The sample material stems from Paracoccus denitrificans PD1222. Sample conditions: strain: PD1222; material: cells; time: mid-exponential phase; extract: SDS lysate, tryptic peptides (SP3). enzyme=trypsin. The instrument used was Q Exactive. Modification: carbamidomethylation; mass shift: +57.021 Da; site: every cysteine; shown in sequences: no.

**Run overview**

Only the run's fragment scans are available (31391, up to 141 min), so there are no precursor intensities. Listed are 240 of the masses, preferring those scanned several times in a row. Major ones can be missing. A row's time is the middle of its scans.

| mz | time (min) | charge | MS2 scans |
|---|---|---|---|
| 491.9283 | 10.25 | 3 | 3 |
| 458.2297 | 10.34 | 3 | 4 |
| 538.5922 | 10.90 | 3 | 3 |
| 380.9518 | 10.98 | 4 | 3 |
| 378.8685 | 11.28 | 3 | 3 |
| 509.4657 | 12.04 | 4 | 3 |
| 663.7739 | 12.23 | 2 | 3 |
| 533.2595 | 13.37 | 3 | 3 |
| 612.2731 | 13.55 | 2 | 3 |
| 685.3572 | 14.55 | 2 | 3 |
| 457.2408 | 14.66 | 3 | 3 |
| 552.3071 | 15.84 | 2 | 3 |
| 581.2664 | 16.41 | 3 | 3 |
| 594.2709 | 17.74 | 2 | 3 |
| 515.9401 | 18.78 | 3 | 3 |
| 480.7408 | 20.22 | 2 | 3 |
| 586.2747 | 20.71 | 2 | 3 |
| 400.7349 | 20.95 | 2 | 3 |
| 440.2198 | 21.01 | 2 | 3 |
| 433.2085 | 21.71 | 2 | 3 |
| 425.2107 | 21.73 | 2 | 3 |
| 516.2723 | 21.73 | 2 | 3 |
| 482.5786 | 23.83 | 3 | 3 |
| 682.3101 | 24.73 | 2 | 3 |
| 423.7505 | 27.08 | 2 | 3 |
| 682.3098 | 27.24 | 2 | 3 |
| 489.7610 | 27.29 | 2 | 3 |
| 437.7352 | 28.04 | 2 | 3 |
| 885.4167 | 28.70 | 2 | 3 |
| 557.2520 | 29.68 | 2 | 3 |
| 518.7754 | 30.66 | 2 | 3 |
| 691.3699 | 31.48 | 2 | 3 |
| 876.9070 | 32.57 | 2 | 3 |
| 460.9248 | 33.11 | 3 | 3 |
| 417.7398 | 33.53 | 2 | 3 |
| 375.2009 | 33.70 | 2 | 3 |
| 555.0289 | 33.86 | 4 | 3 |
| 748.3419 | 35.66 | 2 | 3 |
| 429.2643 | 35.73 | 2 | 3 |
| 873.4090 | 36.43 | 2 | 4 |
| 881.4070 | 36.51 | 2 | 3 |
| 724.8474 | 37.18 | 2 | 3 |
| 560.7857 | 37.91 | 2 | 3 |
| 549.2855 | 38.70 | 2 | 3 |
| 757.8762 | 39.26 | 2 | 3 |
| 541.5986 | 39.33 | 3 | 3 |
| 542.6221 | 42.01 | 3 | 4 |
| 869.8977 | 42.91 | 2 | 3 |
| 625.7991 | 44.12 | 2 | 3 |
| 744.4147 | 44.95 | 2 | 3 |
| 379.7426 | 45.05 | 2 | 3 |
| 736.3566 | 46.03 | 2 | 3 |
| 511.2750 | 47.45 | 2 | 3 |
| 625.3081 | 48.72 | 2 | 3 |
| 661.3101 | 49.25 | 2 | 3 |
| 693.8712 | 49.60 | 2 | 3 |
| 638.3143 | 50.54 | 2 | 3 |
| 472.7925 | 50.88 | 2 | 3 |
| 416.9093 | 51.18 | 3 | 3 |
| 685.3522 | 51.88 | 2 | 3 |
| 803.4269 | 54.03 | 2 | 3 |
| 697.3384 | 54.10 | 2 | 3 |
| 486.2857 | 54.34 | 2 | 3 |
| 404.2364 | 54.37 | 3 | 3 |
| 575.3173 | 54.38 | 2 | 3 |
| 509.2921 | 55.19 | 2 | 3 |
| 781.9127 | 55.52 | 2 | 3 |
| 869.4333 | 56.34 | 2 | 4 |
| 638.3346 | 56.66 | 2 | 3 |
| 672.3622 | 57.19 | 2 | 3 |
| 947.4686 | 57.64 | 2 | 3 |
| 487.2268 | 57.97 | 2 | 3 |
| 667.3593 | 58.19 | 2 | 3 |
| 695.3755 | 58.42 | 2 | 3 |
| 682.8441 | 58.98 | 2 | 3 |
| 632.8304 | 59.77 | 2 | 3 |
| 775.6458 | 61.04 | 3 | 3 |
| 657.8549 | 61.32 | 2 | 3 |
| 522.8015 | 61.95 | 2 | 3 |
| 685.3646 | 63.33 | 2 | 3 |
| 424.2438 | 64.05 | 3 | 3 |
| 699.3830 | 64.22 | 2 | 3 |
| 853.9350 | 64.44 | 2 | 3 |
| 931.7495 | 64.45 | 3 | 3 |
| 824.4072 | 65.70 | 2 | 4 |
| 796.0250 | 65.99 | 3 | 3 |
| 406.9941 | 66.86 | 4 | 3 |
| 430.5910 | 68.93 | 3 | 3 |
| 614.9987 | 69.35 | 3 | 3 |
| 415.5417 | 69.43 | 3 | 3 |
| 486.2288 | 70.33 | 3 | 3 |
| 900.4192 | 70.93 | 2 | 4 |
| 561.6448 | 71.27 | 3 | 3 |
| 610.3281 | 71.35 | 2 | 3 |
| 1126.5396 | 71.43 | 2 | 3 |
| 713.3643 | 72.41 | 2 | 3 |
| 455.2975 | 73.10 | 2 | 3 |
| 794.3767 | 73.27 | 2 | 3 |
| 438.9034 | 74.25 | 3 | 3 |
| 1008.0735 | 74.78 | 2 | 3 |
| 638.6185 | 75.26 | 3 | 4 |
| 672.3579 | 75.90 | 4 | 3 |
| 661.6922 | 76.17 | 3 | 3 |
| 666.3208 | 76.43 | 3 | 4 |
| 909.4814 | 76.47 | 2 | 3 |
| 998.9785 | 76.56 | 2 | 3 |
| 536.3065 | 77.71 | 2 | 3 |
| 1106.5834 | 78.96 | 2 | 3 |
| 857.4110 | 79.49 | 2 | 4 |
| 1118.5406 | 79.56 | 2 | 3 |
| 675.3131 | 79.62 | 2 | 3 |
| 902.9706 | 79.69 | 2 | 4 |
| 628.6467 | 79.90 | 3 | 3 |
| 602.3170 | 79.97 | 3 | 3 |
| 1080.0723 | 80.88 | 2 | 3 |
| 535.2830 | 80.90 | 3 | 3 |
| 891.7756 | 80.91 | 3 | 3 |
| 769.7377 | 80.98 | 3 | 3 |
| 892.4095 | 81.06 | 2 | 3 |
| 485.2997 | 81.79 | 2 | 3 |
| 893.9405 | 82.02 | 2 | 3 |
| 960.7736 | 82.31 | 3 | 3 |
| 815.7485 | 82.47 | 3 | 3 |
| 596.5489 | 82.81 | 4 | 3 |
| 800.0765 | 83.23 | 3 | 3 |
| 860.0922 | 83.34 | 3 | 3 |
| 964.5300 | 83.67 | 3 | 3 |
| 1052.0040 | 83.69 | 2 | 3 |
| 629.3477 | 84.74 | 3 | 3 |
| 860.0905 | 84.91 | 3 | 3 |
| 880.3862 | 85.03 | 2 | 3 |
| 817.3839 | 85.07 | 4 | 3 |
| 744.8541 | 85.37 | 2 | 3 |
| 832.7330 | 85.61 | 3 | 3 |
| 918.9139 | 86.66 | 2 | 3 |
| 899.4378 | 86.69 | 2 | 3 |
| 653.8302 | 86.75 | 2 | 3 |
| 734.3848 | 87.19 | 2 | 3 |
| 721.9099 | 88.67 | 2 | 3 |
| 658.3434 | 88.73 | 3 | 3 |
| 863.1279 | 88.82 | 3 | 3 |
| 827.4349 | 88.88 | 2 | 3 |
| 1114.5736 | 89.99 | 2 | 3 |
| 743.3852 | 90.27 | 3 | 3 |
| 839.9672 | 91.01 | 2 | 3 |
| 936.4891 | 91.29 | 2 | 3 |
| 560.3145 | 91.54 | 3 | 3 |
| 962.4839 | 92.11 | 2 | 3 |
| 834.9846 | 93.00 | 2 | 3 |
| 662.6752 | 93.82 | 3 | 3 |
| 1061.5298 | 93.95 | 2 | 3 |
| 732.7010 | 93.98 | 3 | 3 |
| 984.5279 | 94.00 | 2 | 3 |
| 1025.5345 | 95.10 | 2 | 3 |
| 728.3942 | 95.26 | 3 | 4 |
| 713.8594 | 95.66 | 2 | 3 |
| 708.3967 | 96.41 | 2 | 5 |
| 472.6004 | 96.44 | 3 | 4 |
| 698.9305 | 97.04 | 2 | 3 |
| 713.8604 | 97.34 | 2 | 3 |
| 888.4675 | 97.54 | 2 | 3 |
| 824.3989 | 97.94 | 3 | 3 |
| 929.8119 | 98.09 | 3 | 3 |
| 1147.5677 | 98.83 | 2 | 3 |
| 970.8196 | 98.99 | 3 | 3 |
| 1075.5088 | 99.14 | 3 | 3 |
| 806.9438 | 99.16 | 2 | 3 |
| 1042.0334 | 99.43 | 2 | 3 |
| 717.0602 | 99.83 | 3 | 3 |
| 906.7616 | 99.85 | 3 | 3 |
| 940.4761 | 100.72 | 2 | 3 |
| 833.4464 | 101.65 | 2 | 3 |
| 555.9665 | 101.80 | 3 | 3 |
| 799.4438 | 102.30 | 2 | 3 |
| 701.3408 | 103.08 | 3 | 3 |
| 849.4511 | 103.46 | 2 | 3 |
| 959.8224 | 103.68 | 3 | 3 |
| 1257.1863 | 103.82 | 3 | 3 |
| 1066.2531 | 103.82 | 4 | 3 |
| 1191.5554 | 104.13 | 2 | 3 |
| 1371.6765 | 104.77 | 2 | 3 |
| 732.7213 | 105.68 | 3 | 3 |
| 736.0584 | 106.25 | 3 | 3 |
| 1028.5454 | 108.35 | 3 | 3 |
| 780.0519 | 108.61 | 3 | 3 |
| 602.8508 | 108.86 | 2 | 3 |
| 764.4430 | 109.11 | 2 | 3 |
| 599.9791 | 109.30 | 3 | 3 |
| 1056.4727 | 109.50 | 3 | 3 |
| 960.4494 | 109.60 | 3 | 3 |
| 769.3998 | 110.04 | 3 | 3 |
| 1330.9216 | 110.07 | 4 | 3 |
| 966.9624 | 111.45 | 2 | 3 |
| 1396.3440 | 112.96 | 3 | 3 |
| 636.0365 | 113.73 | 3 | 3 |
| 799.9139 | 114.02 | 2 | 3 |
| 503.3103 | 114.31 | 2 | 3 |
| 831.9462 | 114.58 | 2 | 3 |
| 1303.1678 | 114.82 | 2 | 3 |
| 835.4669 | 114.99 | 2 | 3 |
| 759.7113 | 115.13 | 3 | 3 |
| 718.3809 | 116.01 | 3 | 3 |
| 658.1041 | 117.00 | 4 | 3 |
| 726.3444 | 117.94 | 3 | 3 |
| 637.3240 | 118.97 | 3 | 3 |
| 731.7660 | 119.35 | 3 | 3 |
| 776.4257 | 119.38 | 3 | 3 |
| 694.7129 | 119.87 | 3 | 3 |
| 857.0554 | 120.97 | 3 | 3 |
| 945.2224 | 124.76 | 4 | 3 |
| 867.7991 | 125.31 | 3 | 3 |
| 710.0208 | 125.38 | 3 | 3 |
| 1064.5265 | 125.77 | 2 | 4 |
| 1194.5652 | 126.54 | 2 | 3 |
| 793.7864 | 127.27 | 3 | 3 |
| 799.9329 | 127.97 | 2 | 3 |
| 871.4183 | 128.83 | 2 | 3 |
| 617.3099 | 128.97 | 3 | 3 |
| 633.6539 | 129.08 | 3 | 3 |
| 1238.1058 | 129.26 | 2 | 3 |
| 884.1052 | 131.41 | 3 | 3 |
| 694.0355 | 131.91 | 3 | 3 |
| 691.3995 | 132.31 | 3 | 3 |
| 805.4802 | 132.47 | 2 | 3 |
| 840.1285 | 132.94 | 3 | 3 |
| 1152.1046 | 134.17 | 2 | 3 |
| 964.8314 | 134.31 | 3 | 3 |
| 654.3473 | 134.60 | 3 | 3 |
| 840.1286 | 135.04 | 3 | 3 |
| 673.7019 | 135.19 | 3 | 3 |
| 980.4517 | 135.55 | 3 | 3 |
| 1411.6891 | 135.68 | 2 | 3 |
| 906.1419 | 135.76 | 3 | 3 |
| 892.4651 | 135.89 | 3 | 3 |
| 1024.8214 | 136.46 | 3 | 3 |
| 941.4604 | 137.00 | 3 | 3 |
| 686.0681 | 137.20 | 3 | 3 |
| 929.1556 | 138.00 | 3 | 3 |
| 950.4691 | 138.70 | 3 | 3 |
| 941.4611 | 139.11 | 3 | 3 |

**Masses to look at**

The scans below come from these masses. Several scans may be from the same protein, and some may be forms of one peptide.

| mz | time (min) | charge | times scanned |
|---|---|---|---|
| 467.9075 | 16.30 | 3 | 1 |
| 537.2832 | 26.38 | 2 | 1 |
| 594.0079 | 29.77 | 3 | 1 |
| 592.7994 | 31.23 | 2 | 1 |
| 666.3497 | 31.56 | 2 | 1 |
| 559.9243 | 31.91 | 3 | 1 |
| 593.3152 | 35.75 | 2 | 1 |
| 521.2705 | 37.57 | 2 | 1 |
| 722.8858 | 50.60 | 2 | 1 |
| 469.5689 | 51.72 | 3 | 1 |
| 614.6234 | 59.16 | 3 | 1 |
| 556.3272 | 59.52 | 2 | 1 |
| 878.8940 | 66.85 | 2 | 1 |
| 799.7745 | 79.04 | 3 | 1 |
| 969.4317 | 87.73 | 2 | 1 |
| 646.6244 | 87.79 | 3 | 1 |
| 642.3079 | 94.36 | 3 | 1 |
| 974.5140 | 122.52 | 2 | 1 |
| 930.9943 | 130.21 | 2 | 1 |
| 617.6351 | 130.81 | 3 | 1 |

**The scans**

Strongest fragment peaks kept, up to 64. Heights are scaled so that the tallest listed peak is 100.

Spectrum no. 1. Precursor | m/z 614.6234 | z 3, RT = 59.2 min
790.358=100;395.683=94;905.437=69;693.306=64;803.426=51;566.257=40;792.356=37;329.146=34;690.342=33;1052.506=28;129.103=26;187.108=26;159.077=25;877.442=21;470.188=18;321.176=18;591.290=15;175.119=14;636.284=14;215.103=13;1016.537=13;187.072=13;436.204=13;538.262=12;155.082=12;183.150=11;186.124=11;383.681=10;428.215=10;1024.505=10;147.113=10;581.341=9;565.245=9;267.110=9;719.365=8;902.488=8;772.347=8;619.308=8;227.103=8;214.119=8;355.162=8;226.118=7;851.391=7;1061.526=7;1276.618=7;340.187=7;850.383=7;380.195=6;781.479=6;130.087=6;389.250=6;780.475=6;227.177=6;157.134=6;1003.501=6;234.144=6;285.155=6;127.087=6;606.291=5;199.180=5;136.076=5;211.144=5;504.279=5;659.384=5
Fragment annotation: y1 147.113; y2 234.144; y3 321.176; y4 436.204; y5 565.245; y6 636.284; y7 693.306; y8 790.358; y8^2 395.683; y12 1276.618; b2 187.072; b5 566.257; b7 792.356; b8 905.437; b9 1052.506; y1-H2O 129.103; y1-NH3 130.087; y8-H2O 772.347; a2 159.077; a5 538.262; a8 877.442; a9 1024.505; internal PG-CO 127.087; internal PG 155.082; internal PGA 226.118; internal PE 227.103; internal EH 267.110; internal PEL 340.187; internal PGAE 355.162; internal LEH 380.195; internal PGAED 470.188
Candidate peptides:
- DALEHPELFPGAEDSSK, 99%
Another precursor seems to contribute: RPLVDAKPIMQPFGDR/3 at m/z 614.00, with y1 175.119; b5 581.341; y5 591.290; b7 780.475; y7 850.383

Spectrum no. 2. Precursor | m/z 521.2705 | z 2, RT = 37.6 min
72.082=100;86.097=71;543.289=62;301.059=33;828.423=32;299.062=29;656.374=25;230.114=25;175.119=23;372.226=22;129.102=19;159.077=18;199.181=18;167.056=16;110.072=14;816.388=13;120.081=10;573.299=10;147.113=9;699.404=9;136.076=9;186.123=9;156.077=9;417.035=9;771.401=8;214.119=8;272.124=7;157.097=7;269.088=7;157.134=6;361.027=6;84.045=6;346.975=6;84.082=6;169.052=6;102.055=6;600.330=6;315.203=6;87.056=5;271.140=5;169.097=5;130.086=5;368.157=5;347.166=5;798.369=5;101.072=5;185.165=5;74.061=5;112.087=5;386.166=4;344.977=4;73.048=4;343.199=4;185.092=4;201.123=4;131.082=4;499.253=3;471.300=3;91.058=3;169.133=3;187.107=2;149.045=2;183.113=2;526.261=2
Fragment annotation: y1 175.119; y3 347.166; y5 543.289; y6 656.374; y7 771.401; y8 828.423; b3 214.119; b4 271.140; b5 386.166; b6 499.253; y5-NH3 526.261; b5-H2O 368.157; a2 87.056; a3 186.123; internal GV-CO 129.102; internal GV 157.097; internal VGD 272.124; V immonium 72.082; L/I immonium 86.097; R-NH3 immonium 112.087
Candidate peptides:
- GGVGDLPVGDR, 99%

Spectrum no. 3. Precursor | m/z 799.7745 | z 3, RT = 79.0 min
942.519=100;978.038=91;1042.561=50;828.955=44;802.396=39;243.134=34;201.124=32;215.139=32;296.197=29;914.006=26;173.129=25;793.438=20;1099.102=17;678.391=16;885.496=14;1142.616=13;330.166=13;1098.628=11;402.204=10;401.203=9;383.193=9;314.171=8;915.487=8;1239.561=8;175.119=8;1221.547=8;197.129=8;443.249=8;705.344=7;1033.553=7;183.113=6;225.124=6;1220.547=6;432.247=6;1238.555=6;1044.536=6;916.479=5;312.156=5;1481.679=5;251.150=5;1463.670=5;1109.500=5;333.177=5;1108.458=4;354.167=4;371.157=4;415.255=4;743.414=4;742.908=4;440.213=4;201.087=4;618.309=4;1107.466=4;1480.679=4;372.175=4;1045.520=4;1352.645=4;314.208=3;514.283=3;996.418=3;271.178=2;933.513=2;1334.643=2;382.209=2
Fragment annotation: y1 175.119; y10 1098.628; y12^2 678.391; y13^2 742.908; y14^2 793.438; y15^2 828.955; y16^2 885.496; y17^2 914.006; y18^2 942.519; y19^2 978.038; y21^2 1099.102; y22^2 1142.616; b2 201.124; b3 314.208; b4 443.249; b5 514.283; y2-NH3 271.178; y18-H2O^2 933.513; y20-H2O^2 1033.553; b2-H2O 183.113; b3-H2O 296.197; a2 173.129; a4 415.255; internal EA 201.087; internal LE-CO 215.139; internal LE-H2O 225.124; internal LE 243.134; internal SLE-H2O 312.156; internal LEA 314.171; internal SLE 330.166; internal SLEA 401.203; y13^2 13C 743.414
Candidate peptides:
- LSLEAGGLATETRPSASLVQQIR, 99%

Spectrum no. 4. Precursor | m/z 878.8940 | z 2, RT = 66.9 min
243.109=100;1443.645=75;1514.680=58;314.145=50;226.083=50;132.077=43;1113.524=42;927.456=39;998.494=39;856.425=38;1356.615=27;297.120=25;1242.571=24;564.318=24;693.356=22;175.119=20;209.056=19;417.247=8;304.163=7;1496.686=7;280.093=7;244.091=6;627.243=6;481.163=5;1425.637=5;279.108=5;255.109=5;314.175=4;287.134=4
Fragment annotation: y1 175.119; y2 304.163; y3 417.247; y4 564.318; y5 693.356; y6 856.425; y7 927.456; y8 998.494; y9 1113.524; y10 1242.571; y11 1356.615; y12 1443.645; y13 1514.680; b2 243.109; b3 314.145; y2-NH3 287.134; y12-H2O 1425.637; y13-H2O 1496.686; b2-NH3 226.083; b3-NH3 297.120; b6-NH3 627.243; internal NE 244.091
Candidate peptides:
- NQASNEDAAYEFLER, 99%

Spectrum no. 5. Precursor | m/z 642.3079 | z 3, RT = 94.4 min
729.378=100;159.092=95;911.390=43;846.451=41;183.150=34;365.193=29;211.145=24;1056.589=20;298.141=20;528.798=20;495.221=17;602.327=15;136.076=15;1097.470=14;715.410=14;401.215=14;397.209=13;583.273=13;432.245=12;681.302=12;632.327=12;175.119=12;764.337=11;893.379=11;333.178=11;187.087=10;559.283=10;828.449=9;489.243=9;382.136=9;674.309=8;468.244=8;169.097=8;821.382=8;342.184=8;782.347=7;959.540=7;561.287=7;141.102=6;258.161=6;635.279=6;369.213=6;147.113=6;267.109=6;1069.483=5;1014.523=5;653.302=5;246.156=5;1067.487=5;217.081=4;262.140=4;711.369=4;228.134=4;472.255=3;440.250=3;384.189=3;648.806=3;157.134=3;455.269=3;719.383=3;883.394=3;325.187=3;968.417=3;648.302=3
Fragment annotation: y1 147.113; y2 262.140; y3 333.178; y4 432.245; y5 561.287; y6 632.327; y7 729.378; y7^2 365.193; y8 828.449; y9 1014.523; b2 267.109; b3 382.136; b4 495.221; b5 681.302; b6 782.347; b7 911.390; b8 1097.470; y7-H2O 711.369; b6-H2O 764.337; b7-H2O 893.379; a5 653.302; a7 883.394; internal PA-CO 141.102; internal PA 169.097; internal PAE 298.141; internal VPAE 397.209; internal IWT 401.215; internal PAEVA 468.244; internal PAEVAD 583.273; W immonium 159.092
Candidate peptides:
- HEDIWTEWVPAEVADK, 99%
Another precursor seems to contribute: GGIPIMLLNEAR/2 at m/z 642.36, with y1 175.119; b3 228.134; y2 246.156; b4 325.187; y4 489.243; y5 602.327; y6 715.410; y7 846.451; y8 959.540; y9 1056.589

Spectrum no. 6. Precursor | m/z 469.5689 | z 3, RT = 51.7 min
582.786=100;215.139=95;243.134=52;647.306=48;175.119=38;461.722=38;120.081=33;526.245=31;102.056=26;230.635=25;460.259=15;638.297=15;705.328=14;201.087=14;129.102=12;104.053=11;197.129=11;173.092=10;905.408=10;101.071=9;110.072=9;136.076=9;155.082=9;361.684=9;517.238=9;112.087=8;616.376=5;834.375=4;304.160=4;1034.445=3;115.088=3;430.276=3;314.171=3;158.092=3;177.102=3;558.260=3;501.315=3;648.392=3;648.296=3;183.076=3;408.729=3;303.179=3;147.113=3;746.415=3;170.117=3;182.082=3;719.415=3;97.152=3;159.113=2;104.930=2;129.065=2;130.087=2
Fragment annotation: y1 175.119; y2 304.160; y3 460.259; y3^2 230.635; y5^2 361.684; y7^2 461.722; y8^2 526.245; y9^2 582.786; y10^2 647.306; b2 243.134; y1-NH3 158.092; y4-NH3 558.260; y5-NH3 705.328; y6-NH3 834.375; y7-NH3 905.408; y8-NH3 1034.445; y8-H2O^2 517.238; y10-H2O^2 638.297; a2 215.139; internal EA-CO 173.092; internal EA-H2O 183.076; internal EA 201.087; internal LEA 314.171; E immonium 102.056; R-NH3 immonium 112.087; F immonium 120.081
Candidate peptides:
- LELEAEFDRER, 99%

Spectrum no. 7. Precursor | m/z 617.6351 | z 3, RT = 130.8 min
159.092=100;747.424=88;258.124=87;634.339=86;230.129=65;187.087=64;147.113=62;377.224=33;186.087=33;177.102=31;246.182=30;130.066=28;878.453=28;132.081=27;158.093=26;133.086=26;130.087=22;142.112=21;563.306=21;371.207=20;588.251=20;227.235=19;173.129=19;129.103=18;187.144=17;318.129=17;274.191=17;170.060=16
Fragment annotation: y1 147.113; y2 246.182; y3 377.224; y4 563.306; y5 634.339; y6 747.424; b2 258.124; y1-H2O 129.103; y1-NH3 130.087; a2 230.129; internal NA-CO 158.093; internal NA 186.087; internal WM 318.129; internal LAW 371.207; W immonium 159.092
Candidate peptides:
- AWSNETVNAMLAWMVK, 99%

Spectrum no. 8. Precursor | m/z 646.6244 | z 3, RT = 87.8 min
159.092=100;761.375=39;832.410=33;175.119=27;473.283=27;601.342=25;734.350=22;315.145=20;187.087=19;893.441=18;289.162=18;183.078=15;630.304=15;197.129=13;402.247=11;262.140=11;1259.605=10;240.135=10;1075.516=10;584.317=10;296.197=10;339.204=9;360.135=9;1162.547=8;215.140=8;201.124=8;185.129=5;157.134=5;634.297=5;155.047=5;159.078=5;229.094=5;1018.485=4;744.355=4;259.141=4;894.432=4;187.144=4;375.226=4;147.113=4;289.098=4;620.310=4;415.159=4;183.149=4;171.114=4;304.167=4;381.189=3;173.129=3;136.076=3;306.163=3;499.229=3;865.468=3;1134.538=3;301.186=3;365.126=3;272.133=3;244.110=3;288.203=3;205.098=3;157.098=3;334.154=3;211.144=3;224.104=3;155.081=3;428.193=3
Fragment annotation: y1 175.119; y2 289.162; y3 402.247; y4 473.283; y5 601.342; y6 761.375; y6^2 381.189; y7 832.410; y8 1018.485; y9 1075.516; y10 1162.547; y11 1259.605; y11^2 630.304; b3 315.145; y2-NH3 272.133; y5-NH3 584.317; y6-NH3 744.355; internal AI-CO 157.134; internal AI 185.129; internal FG 205.098; internal GW 244.110; internal CQ 289.098; internal WF-CO 306.163; internal WF 334.154; internal ACQ 360.135; internal FGC 365.126; internal PSGW 428.193; internal PSGWA 499.229; W immonium 159.092
Candidate peptides:
- GAWFGCPSGWACQAINR, 99%

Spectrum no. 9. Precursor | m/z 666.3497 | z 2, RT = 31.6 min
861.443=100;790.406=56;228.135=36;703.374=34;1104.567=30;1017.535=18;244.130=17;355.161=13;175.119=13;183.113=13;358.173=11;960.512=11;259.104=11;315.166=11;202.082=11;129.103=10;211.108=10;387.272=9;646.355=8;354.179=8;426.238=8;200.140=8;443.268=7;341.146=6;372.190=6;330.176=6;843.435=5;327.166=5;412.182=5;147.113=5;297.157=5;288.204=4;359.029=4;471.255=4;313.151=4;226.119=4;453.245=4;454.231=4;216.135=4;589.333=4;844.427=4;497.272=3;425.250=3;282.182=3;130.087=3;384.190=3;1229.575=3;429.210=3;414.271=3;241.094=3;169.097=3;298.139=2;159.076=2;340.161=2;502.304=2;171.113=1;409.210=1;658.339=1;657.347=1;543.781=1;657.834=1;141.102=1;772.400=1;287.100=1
Fragment annotation: y1 175.119; y2 288.204; y3 387.272; y4 502.304; y5 589.333; y6 646.355; y7 703.374; y8 790.406; y9 861.443; y10 960.512; y11 1017.535; y12 1104.567; b2 228.135; b3 315.166; b4 372.190; b5 471.255; y8-H2O 772.400; y9-H2O 843.435; y12-H2O^2 543.781; b2-NH3 211.108; b3-H2O 297.157; b3-NH3 298.139; b4-H2O 354.179; b4-NH3 355.161; b5-H2O 453.245; b5-NH3 454.231; a2 200.140; parent-H2O^2 657.347; parent-NH3^2 657.834; internal AS 159.076; internal VA 171.113; internal NS 202.082; internal SGV-H2O 226.119; internal NSG-H2O 241.094; internal SGV 244.130; internal NSG 259.104; internal NSGV 358.173; parent-NH3^2 13C 658.339
Candidate peptides:
- LNSGVASGGSDVIR, 99%

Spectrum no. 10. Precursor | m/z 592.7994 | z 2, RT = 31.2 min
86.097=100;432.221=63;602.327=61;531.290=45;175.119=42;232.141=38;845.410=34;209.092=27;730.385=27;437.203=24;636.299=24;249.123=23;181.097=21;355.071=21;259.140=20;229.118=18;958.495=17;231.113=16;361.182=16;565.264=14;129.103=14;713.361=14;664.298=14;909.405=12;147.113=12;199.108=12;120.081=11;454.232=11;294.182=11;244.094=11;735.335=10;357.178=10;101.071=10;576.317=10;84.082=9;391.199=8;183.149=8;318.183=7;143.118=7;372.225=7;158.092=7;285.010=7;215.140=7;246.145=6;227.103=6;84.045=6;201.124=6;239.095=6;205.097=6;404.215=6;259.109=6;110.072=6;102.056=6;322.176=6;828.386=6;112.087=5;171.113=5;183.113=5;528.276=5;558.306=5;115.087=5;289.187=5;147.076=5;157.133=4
Fragment annotation: y1 175.119; y2 232.141; y3 361.182; y4 432.221; y5 531.290; y6 602.327; y7 730.385; y8 845.410; y9 958.495; y10^2 528.276; b2 227.103; y1-NH3 158.092; y7-NH3 713.361; y8-NH3 828.386; b2-H2O 209.092; b3-H2O 322.176; b4-H2O 437.203; b5-H2O 565.264; b6-H2O 636.299; a1 102.056; a2 199.108; internal AV-CO 143.118; internal AV 171.113; internal LD-CO 201.124; internal LD 229.118; internal DQ 244.094; internal LDQ 357.178; internal PLDQ 454.232; E-H2O immonium 84.045; L/I immonium 86.097; Q immonium 101.071; R-NH3 immonium 112.087
Candidate peptides:
- EPLDQAVAEGR, 99%
Another precursor seems to contribute: EFSSAMEDAAK/2 at m/z 593.26, with y1 147.113; y3 289.187; y4 404.215; y6 664.298; y7 735.335; y9 909.405

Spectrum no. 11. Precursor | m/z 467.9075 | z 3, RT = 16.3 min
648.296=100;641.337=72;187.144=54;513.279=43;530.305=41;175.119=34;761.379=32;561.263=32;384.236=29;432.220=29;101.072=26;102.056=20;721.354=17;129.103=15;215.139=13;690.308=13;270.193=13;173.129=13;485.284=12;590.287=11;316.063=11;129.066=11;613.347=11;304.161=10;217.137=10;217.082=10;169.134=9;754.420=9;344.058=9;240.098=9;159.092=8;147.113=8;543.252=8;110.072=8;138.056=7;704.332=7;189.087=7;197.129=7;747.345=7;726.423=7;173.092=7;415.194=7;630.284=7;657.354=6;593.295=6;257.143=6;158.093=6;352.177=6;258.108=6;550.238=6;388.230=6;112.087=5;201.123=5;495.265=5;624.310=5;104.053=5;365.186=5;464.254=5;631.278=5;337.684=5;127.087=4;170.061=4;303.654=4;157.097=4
Fragment annotation: y1 175.119; y2 304.161; y3 432.220; y4 561.263; y5 648.296; y6 761.379; b2 270.193; b3 384.236; b4 513.279; b4^2 257.143; b5 641.337; b6 754.420; y1-NH3 158.093; y3-NH3 415.194; y4-H2O 543.252; y5-H2O 630.284; b2-NH3^2 127.087; b4-H2O 495.265; b5-NH3 624.310; a4 485.284; a5 613.347; a6 726.423; internal LS-CO 173.129; internal SE-CO 189.087; internal LS 201.123; internal SE 217.082; internal EQ-H2O 240.098; internal EQ 258.108; Q immonium 101.072; E immonium 102.056; R-NH3 immonium 112.087
Candidate peptides:
- RLNEQLSEQER, 99%

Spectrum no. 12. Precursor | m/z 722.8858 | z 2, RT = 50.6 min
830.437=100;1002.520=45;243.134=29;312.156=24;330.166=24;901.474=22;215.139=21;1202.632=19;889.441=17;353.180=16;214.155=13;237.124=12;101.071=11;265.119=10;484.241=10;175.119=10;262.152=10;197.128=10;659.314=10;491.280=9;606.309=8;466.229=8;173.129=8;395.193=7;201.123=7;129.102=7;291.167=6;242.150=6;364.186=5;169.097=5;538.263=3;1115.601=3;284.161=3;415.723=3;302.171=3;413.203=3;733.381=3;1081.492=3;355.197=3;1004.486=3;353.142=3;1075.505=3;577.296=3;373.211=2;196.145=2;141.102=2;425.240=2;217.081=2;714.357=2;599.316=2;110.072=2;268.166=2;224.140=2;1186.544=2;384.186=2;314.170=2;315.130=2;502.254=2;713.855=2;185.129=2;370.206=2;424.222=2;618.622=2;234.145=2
Fragment annotation: y1 175.119; y2 262.152; y5 577.296; y7 733.381; y8 830.437; y8^2 415.723; y9 901.474; y10 1002.520; y11 1115.601; y12 1202.632; b2 243.134; b3 330.166; b3-H2O 312.156; b4-H2O 425.240; a2 215.139; a3 302.171; internal AP-CO 141.102; internal AP 169.097; internal SI-CO 173.129; internal SI 201.123; internal ES 217.081; internal SITA 373.211
Candidate peptides:
- IESITAPGVSVESR, 99%
Another precursor seems to contribute: QLQADPWDTVGSK/2 at m/z 722.86, with y2 234.145; b2 242.150; y3 291.167; b3 370.206; y5 491.280; y6 606.309; y8 889.441; y10 1075.505

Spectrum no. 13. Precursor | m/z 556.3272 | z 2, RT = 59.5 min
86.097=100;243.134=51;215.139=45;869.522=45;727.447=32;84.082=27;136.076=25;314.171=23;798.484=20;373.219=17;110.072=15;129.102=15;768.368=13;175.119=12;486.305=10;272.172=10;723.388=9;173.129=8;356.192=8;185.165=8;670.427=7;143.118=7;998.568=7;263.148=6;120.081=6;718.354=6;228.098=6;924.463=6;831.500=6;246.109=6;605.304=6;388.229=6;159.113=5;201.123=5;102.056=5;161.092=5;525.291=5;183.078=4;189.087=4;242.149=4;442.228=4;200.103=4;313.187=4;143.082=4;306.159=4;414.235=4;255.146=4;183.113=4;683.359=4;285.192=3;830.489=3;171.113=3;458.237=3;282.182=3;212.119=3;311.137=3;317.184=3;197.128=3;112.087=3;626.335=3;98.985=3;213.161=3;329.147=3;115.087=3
Fragment annotation: y1 175.119; y3 373.219; y4 486.305; y6 670.427; y7 727.447; y8 798.484; y9 869.522; y10 998.568; b2 243.134; b3 314.171; b5 442.228; y3-NH3 356.192; a2 215.139; a5 414.235; internal AA-CO 115.087; internal AA 143.082; internal GI-CO 143.118; internal GI 171.113; internal AAG 200.103; internal AGI 242.149; internal ALP 282.182; internal AAGI 313.187; internal EAAG 329.147; L/I immonium 86.097; E immonium 102.056; R-NH3 immonium 112.087
Candidate peptides:
- IEAAGIALPTR, 98%
Another precursor seems to contribute: KTEFRPDDFVVYPTHGVGR/4 at m/z 555.79, with y4 388.229; y5 525.291; y6 626.335; y7 723.388

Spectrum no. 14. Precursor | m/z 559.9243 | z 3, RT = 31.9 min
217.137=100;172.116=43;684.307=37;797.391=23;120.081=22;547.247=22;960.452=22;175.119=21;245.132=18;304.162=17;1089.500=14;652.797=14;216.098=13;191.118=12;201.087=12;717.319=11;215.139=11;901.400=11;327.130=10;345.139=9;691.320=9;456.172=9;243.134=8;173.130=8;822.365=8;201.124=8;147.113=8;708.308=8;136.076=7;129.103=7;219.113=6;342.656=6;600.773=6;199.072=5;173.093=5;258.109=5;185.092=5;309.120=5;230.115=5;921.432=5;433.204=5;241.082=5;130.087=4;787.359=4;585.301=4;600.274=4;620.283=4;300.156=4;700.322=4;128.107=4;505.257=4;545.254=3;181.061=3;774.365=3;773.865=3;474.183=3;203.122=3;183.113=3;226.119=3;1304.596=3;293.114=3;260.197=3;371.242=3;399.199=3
Fragment annotation: y1 175.119; y2 304.162; y3 433.204; y4 547.247; y5 684.307; y5^2 342.656; y6 797.391; y6^2 399.199; y7 960.452; y8 1089.500; y8^2 545.254; y10 1304.596; y10^2 652.797; y11^2 717.319; y12^2 773.865; b2 245.132; y9-H2O^2 600.274; y9-NH3^2 600.773; y11-H2O^2 708.308; a2 217.137; internal LE-CO 215.139; internal SQ 216.098; internal QE-CO 230.115; internal LE 243.134; internal QE 258.109; internal EY 293.114; internal ESQ-H2O 327.130; internal ESQ 345.139; internal ESQE 474.183; Y immonium 136.076; y12^2 13C 774.365
Candidate peptides:
- MLESQEYLHNEER, 99%

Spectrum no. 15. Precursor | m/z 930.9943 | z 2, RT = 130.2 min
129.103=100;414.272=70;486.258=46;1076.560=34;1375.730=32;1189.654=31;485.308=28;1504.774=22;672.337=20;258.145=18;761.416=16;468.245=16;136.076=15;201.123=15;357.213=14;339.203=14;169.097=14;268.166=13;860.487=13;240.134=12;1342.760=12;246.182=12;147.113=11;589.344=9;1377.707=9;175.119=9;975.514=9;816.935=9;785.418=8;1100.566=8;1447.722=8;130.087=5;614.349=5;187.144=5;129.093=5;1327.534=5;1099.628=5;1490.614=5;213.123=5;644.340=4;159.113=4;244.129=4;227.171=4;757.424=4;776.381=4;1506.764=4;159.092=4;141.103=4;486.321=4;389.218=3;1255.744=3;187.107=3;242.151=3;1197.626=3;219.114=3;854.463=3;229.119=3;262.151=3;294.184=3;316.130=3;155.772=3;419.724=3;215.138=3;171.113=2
Fragment annotation: y1 147.113; y2 246.182; y4 414.272; y5 485.308; y6 614.349; y7 761.416; y8 860.487; y9 975.514; y10 1076.560; y11 1189.654; y12 1375.730; y13 1504.774; y14^2 816.935; b2 229.119; b3 357.213; b4 486.258; b5 672.337; b6 785.418; b9 1100.566; b12 1447.722; y1-H2O 129.103; y1-NH3 130.087; b3-H2O 339.203; b4-H2O 468.245; a2 201.123; a5 644.340; a6 757.424; internal AP-CO 141.103; internal AP 169.097; internal AV 171.113; internal LT-CO 187.144; internal LT 215.138; internal APA 240.134; internal KE 258.145; internal PAV 268.166; internal EW 316.130; W immonium 159.092
Candidate peptides:
- DLKEWLTDVFEAPAVK, 99%

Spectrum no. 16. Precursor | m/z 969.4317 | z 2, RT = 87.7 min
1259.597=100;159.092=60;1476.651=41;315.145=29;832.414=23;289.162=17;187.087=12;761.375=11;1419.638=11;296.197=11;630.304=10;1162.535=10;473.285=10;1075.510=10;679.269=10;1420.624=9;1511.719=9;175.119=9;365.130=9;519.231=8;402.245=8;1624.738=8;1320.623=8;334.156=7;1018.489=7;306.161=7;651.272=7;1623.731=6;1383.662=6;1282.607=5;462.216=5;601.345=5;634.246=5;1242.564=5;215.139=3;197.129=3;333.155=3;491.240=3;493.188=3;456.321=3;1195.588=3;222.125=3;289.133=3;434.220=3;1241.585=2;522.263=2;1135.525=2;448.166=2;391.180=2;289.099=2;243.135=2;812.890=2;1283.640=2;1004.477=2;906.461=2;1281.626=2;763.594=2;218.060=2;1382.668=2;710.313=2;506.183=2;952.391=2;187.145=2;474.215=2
Same neutral mass as scan 8, in a different charge state and at about the same time. The peaks in common include scan 8's y5, y6, y7, y8, y9, y10, y11 and y11^2.
Fragment annotation: y1 175.119; y2 289.162; y3 402.245; y4 473.285; y5 601.345; y6 761.375; y7 832.414; y8 1018.489; y9 1075.510; y10 1162.535; y11 1259.597; y11^2 630.304; y12 1419.638; y12^2 710.313; y13 1476.651; y14 1623.731; b3 315.145; b4 462.216; b5 519.231; b6 679.269; y11-H2O 1241.585; y11-NH3 1242.564; a4 434.220; a5 491.240; a6 651.272; internal GC 218.060; internal CQ 289.099; internal WF-CO 306.161; internal WF 334.156; internal FGC 365.130; internal WFG 391.180; W immonium 159.092; y14 13C 1624.738
Candidate peptides:
- GAWFGCPSGWACQAINR, 99%

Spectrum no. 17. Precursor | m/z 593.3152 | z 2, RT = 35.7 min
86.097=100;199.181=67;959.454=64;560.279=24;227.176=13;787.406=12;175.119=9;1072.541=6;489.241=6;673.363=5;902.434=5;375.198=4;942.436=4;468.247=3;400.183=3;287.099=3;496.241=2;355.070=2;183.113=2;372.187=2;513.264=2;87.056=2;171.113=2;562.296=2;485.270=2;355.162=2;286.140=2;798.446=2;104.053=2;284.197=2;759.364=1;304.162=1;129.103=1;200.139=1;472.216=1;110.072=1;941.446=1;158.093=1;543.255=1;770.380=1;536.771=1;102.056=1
Fragment annotation: y1 175.119; y2 304.162; y3 375.198; y4 489.241; y5 560.279; y6 673.363; y7 787.406; y8 902.434; y9 959.454; y10 1072.541; y10^2 536.771; b2 227.176; b3 284.197; b5 513.264; y1-NH3 158.093; y4-NH3 472.216; y5-NH3 543.255; y7-NH3 770.380; y9-H2O 941.446; y9-NH3 942.436; b5-NH3 496.241; a2 199.181; a5 485.270; internal IG 171.113; internal IGD 286.140; internal GDN 287.099; internal IGDN 400.183; L/I immonium 86.097; N immonium 87.056; E immonium 102.056
Candidate peptides:
- IIGDNIANAER, 99%

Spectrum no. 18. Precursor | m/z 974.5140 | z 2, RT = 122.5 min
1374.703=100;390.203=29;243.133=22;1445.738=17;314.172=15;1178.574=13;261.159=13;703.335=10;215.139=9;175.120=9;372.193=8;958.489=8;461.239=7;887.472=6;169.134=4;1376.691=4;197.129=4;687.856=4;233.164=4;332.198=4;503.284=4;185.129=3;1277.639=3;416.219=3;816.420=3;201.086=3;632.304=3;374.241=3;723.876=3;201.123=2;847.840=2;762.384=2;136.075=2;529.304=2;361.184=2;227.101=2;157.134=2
Fragment annotation: y1 175.120; y3 361.184; y6 632.304; y7 703.335; y8 816.420; y9 887.472; y10 958.489; y12 1178.574; y13 1277.639; y14 1374.703; y14^2 687.856; y15 1445.738; b2 243.133; b3 390.203; b4 503.284; b3-H2O 372.193; a2 215.139; internal LA-CO 157.134; internal PV-CO 169.134; internal LA 185.129; internal PV 197.129; internal AE 201.086; internal LF-CO 233.164; internal LF 261.159; internal LAE 314.172; internal FLA 332.198; internal LFL 374.241; Y immonium 136.075
Candidate peptides:
- ELFLAPVGYAALAEAAADR, 99%

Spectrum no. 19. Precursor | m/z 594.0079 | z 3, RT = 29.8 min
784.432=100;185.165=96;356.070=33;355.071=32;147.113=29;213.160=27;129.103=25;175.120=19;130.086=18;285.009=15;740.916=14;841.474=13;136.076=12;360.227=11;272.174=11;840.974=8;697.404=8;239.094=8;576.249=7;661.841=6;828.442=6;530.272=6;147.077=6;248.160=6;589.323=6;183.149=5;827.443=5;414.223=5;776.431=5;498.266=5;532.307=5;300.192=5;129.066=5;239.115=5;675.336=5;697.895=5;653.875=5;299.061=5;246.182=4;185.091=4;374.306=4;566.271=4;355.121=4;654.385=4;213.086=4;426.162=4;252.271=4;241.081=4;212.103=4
Fragment annotation: y1 147.113; y2 246.182; y4 360.227; y6 532.307; y14^2 697.404; y15^2 740.916; y16^2 784.432; y17^2 840.974; b2 213.160; b3 300.192; y1-H2O 129.103; y1-NH3 130.086; a2 185.165; internal AG 129.066; y17^2 13C 841.474
Candidate peptides:
- VLSSSATRPHLVTAGGVK, 99%

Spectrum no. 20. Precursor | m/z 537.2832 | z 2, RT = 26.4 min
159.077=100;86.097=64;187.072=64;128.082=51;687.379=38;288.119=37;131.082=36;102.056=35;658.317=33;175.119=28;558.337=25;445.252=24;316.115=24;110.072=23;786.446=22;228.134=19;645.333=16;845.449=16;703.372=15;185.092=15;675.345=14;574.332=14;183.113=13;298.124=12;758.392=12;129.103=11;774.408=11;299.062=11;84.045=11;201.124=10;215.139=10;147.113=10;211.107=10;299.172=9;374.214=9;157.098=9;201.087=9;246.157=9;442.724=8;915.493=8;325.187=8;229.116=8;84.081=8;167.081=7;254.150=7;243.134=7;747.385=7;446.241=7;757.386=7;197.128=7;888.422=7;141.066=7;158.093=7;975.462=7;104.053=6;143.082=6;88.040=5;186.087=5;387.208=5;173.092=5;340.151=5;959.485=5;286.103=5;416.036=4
Fragment annotation: y1 175.119; y2 246.157; y3 374.214; y4 445.252; y5 558.337; y6 687.379; y7 786.446; y8 915.493; b2 159.077; b3 288.119; y1-NH3 158.093; b2-H2O 141.066; a2 131.082; E-H2O immonium 84.045; L/I immonium 86.097; E immonium 102.056
Candidate peptides:
- SAEVELAQAR, 99%

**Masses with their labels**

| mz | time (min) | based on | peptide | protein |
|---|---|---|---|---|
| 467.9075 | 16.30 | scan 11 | RLNEQLSEQER | Lipopolysaccharide biosynthesis (A1B0B4) |
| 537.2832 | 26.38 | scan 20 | SAEVELAQAR | Lipopolysaccharide biosynthesis (A1B0B4) |
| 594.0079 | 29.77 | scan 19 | VLSSSATRPHLVTAGGVK | SGNH hydrolase-type esterase domain-containing protein (A1B825) |
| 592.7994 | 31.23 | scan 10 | EPLDQAVAEGR | Substrate-binding region of ABC-type glycine betaine transport system (A1B8S8) |
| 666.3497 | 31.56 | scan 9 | LNSGVASGGSDVIR | Lipopolysaccharide biosynthesis (A1B0B4) |
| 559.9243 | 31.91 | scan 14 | MLESQEYLHNEER | Lipopolysaccharide biosynthesis (A1B0B4) |
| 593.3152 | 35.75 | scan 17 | IIGDNIANAER | Restriction endonuclease (A1B8R1) |
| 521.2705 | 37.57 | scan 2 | GGVGDLPVGDR | SGNH hydrolase-type esterase domain-containing protein (A1B825) |
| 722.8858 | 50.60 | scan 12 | IESITAPGVSVESR | Lipopolysaccharide biosynthesis (A1B0B4) |
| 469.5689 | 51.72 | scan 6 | LELEAEFDRER | Substrate-binding region of ABC-type glycine betaine transport system (A1B8S8) |
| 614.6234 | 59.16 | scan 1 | DALEHPELFPGAEDSSK | Substrate-binding region of ABC-type glycine betaine transport system (A1B8S8) |
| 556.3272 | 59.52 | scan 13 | IEAAGIALPTR | Restriction endonuclease (A1B8R1) |
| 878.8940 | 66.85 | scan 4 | NQASNEDAAYEFLER | Substrate-binding region of ABC-type glycine betaine transport system (A1B8S8) |
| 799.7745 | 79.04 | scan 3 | LSLEAGGLATETRPSASLVQQIR | Lipopolysaccharide biosynthesis (A1B0B4) |
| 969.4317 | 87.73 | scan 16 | GAWFGCPSGWACQAINR | Substrate-binding region of ABC-type glycine betaine transport system (A1B8S8) |
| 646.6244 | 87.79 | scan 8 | GAWFGCPSGWACQAINR | Substrate-binding region of ABC-type glycine betaine transport system (A1B8S8) |
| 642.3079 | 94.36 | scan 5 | HEDIWTEWVPAEVADK | Substrate-binding region of ABC-type glycine betaine transport system (A1B8S8) |
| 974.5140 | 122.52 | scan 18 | ELFLAPVGYAALAEAAADR | SGNH hydrolase-type esterase domain-containing protein (A1B825) |
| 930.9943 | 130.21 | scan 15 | DLKEWLTDVFEAPAVK | Restriction endonuclease (A1B8R1) |
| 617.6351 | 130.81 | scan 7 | AWSNETVNAMLAWMVK | Substrate-binding region of ABC-type glycine betaine transport system (A1B8S8) |

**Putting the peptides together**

- Scans 1, 4, 5, 6, 7, 8, 10 and 16: 7 peptides of Substrate-binding region of ABC-type glycine betaine transport system (Pden_3856, A1B8S8). These scans cover residues 91-101, 134-167, 224-234 and 280-326 of its 331 residues.
- Scans 2, 18 and 19: 3 peptides of SGNH hydrolase-type esterase domain-containing protein (Pden_3602, A1B825). These scans cover residues 25-35, 49-67 and 113-130 of its 685 residues.
- Scans 3, 9, 11, 12, 14 and 20: 6 peptides of Lipopolysaccharide biosynthesis (Pden_0846, A1B0B4). These scans cover residues 102-115, 156-179, 225-257 and 277-290 of its 488 residues.
- Scans 13, 15 and 17: 3 peptides of Restriction endonuclease (Pden_3839, A1B8R1). These scans cover residues 23-38, 109-119 and 124-134 of its 156 residues.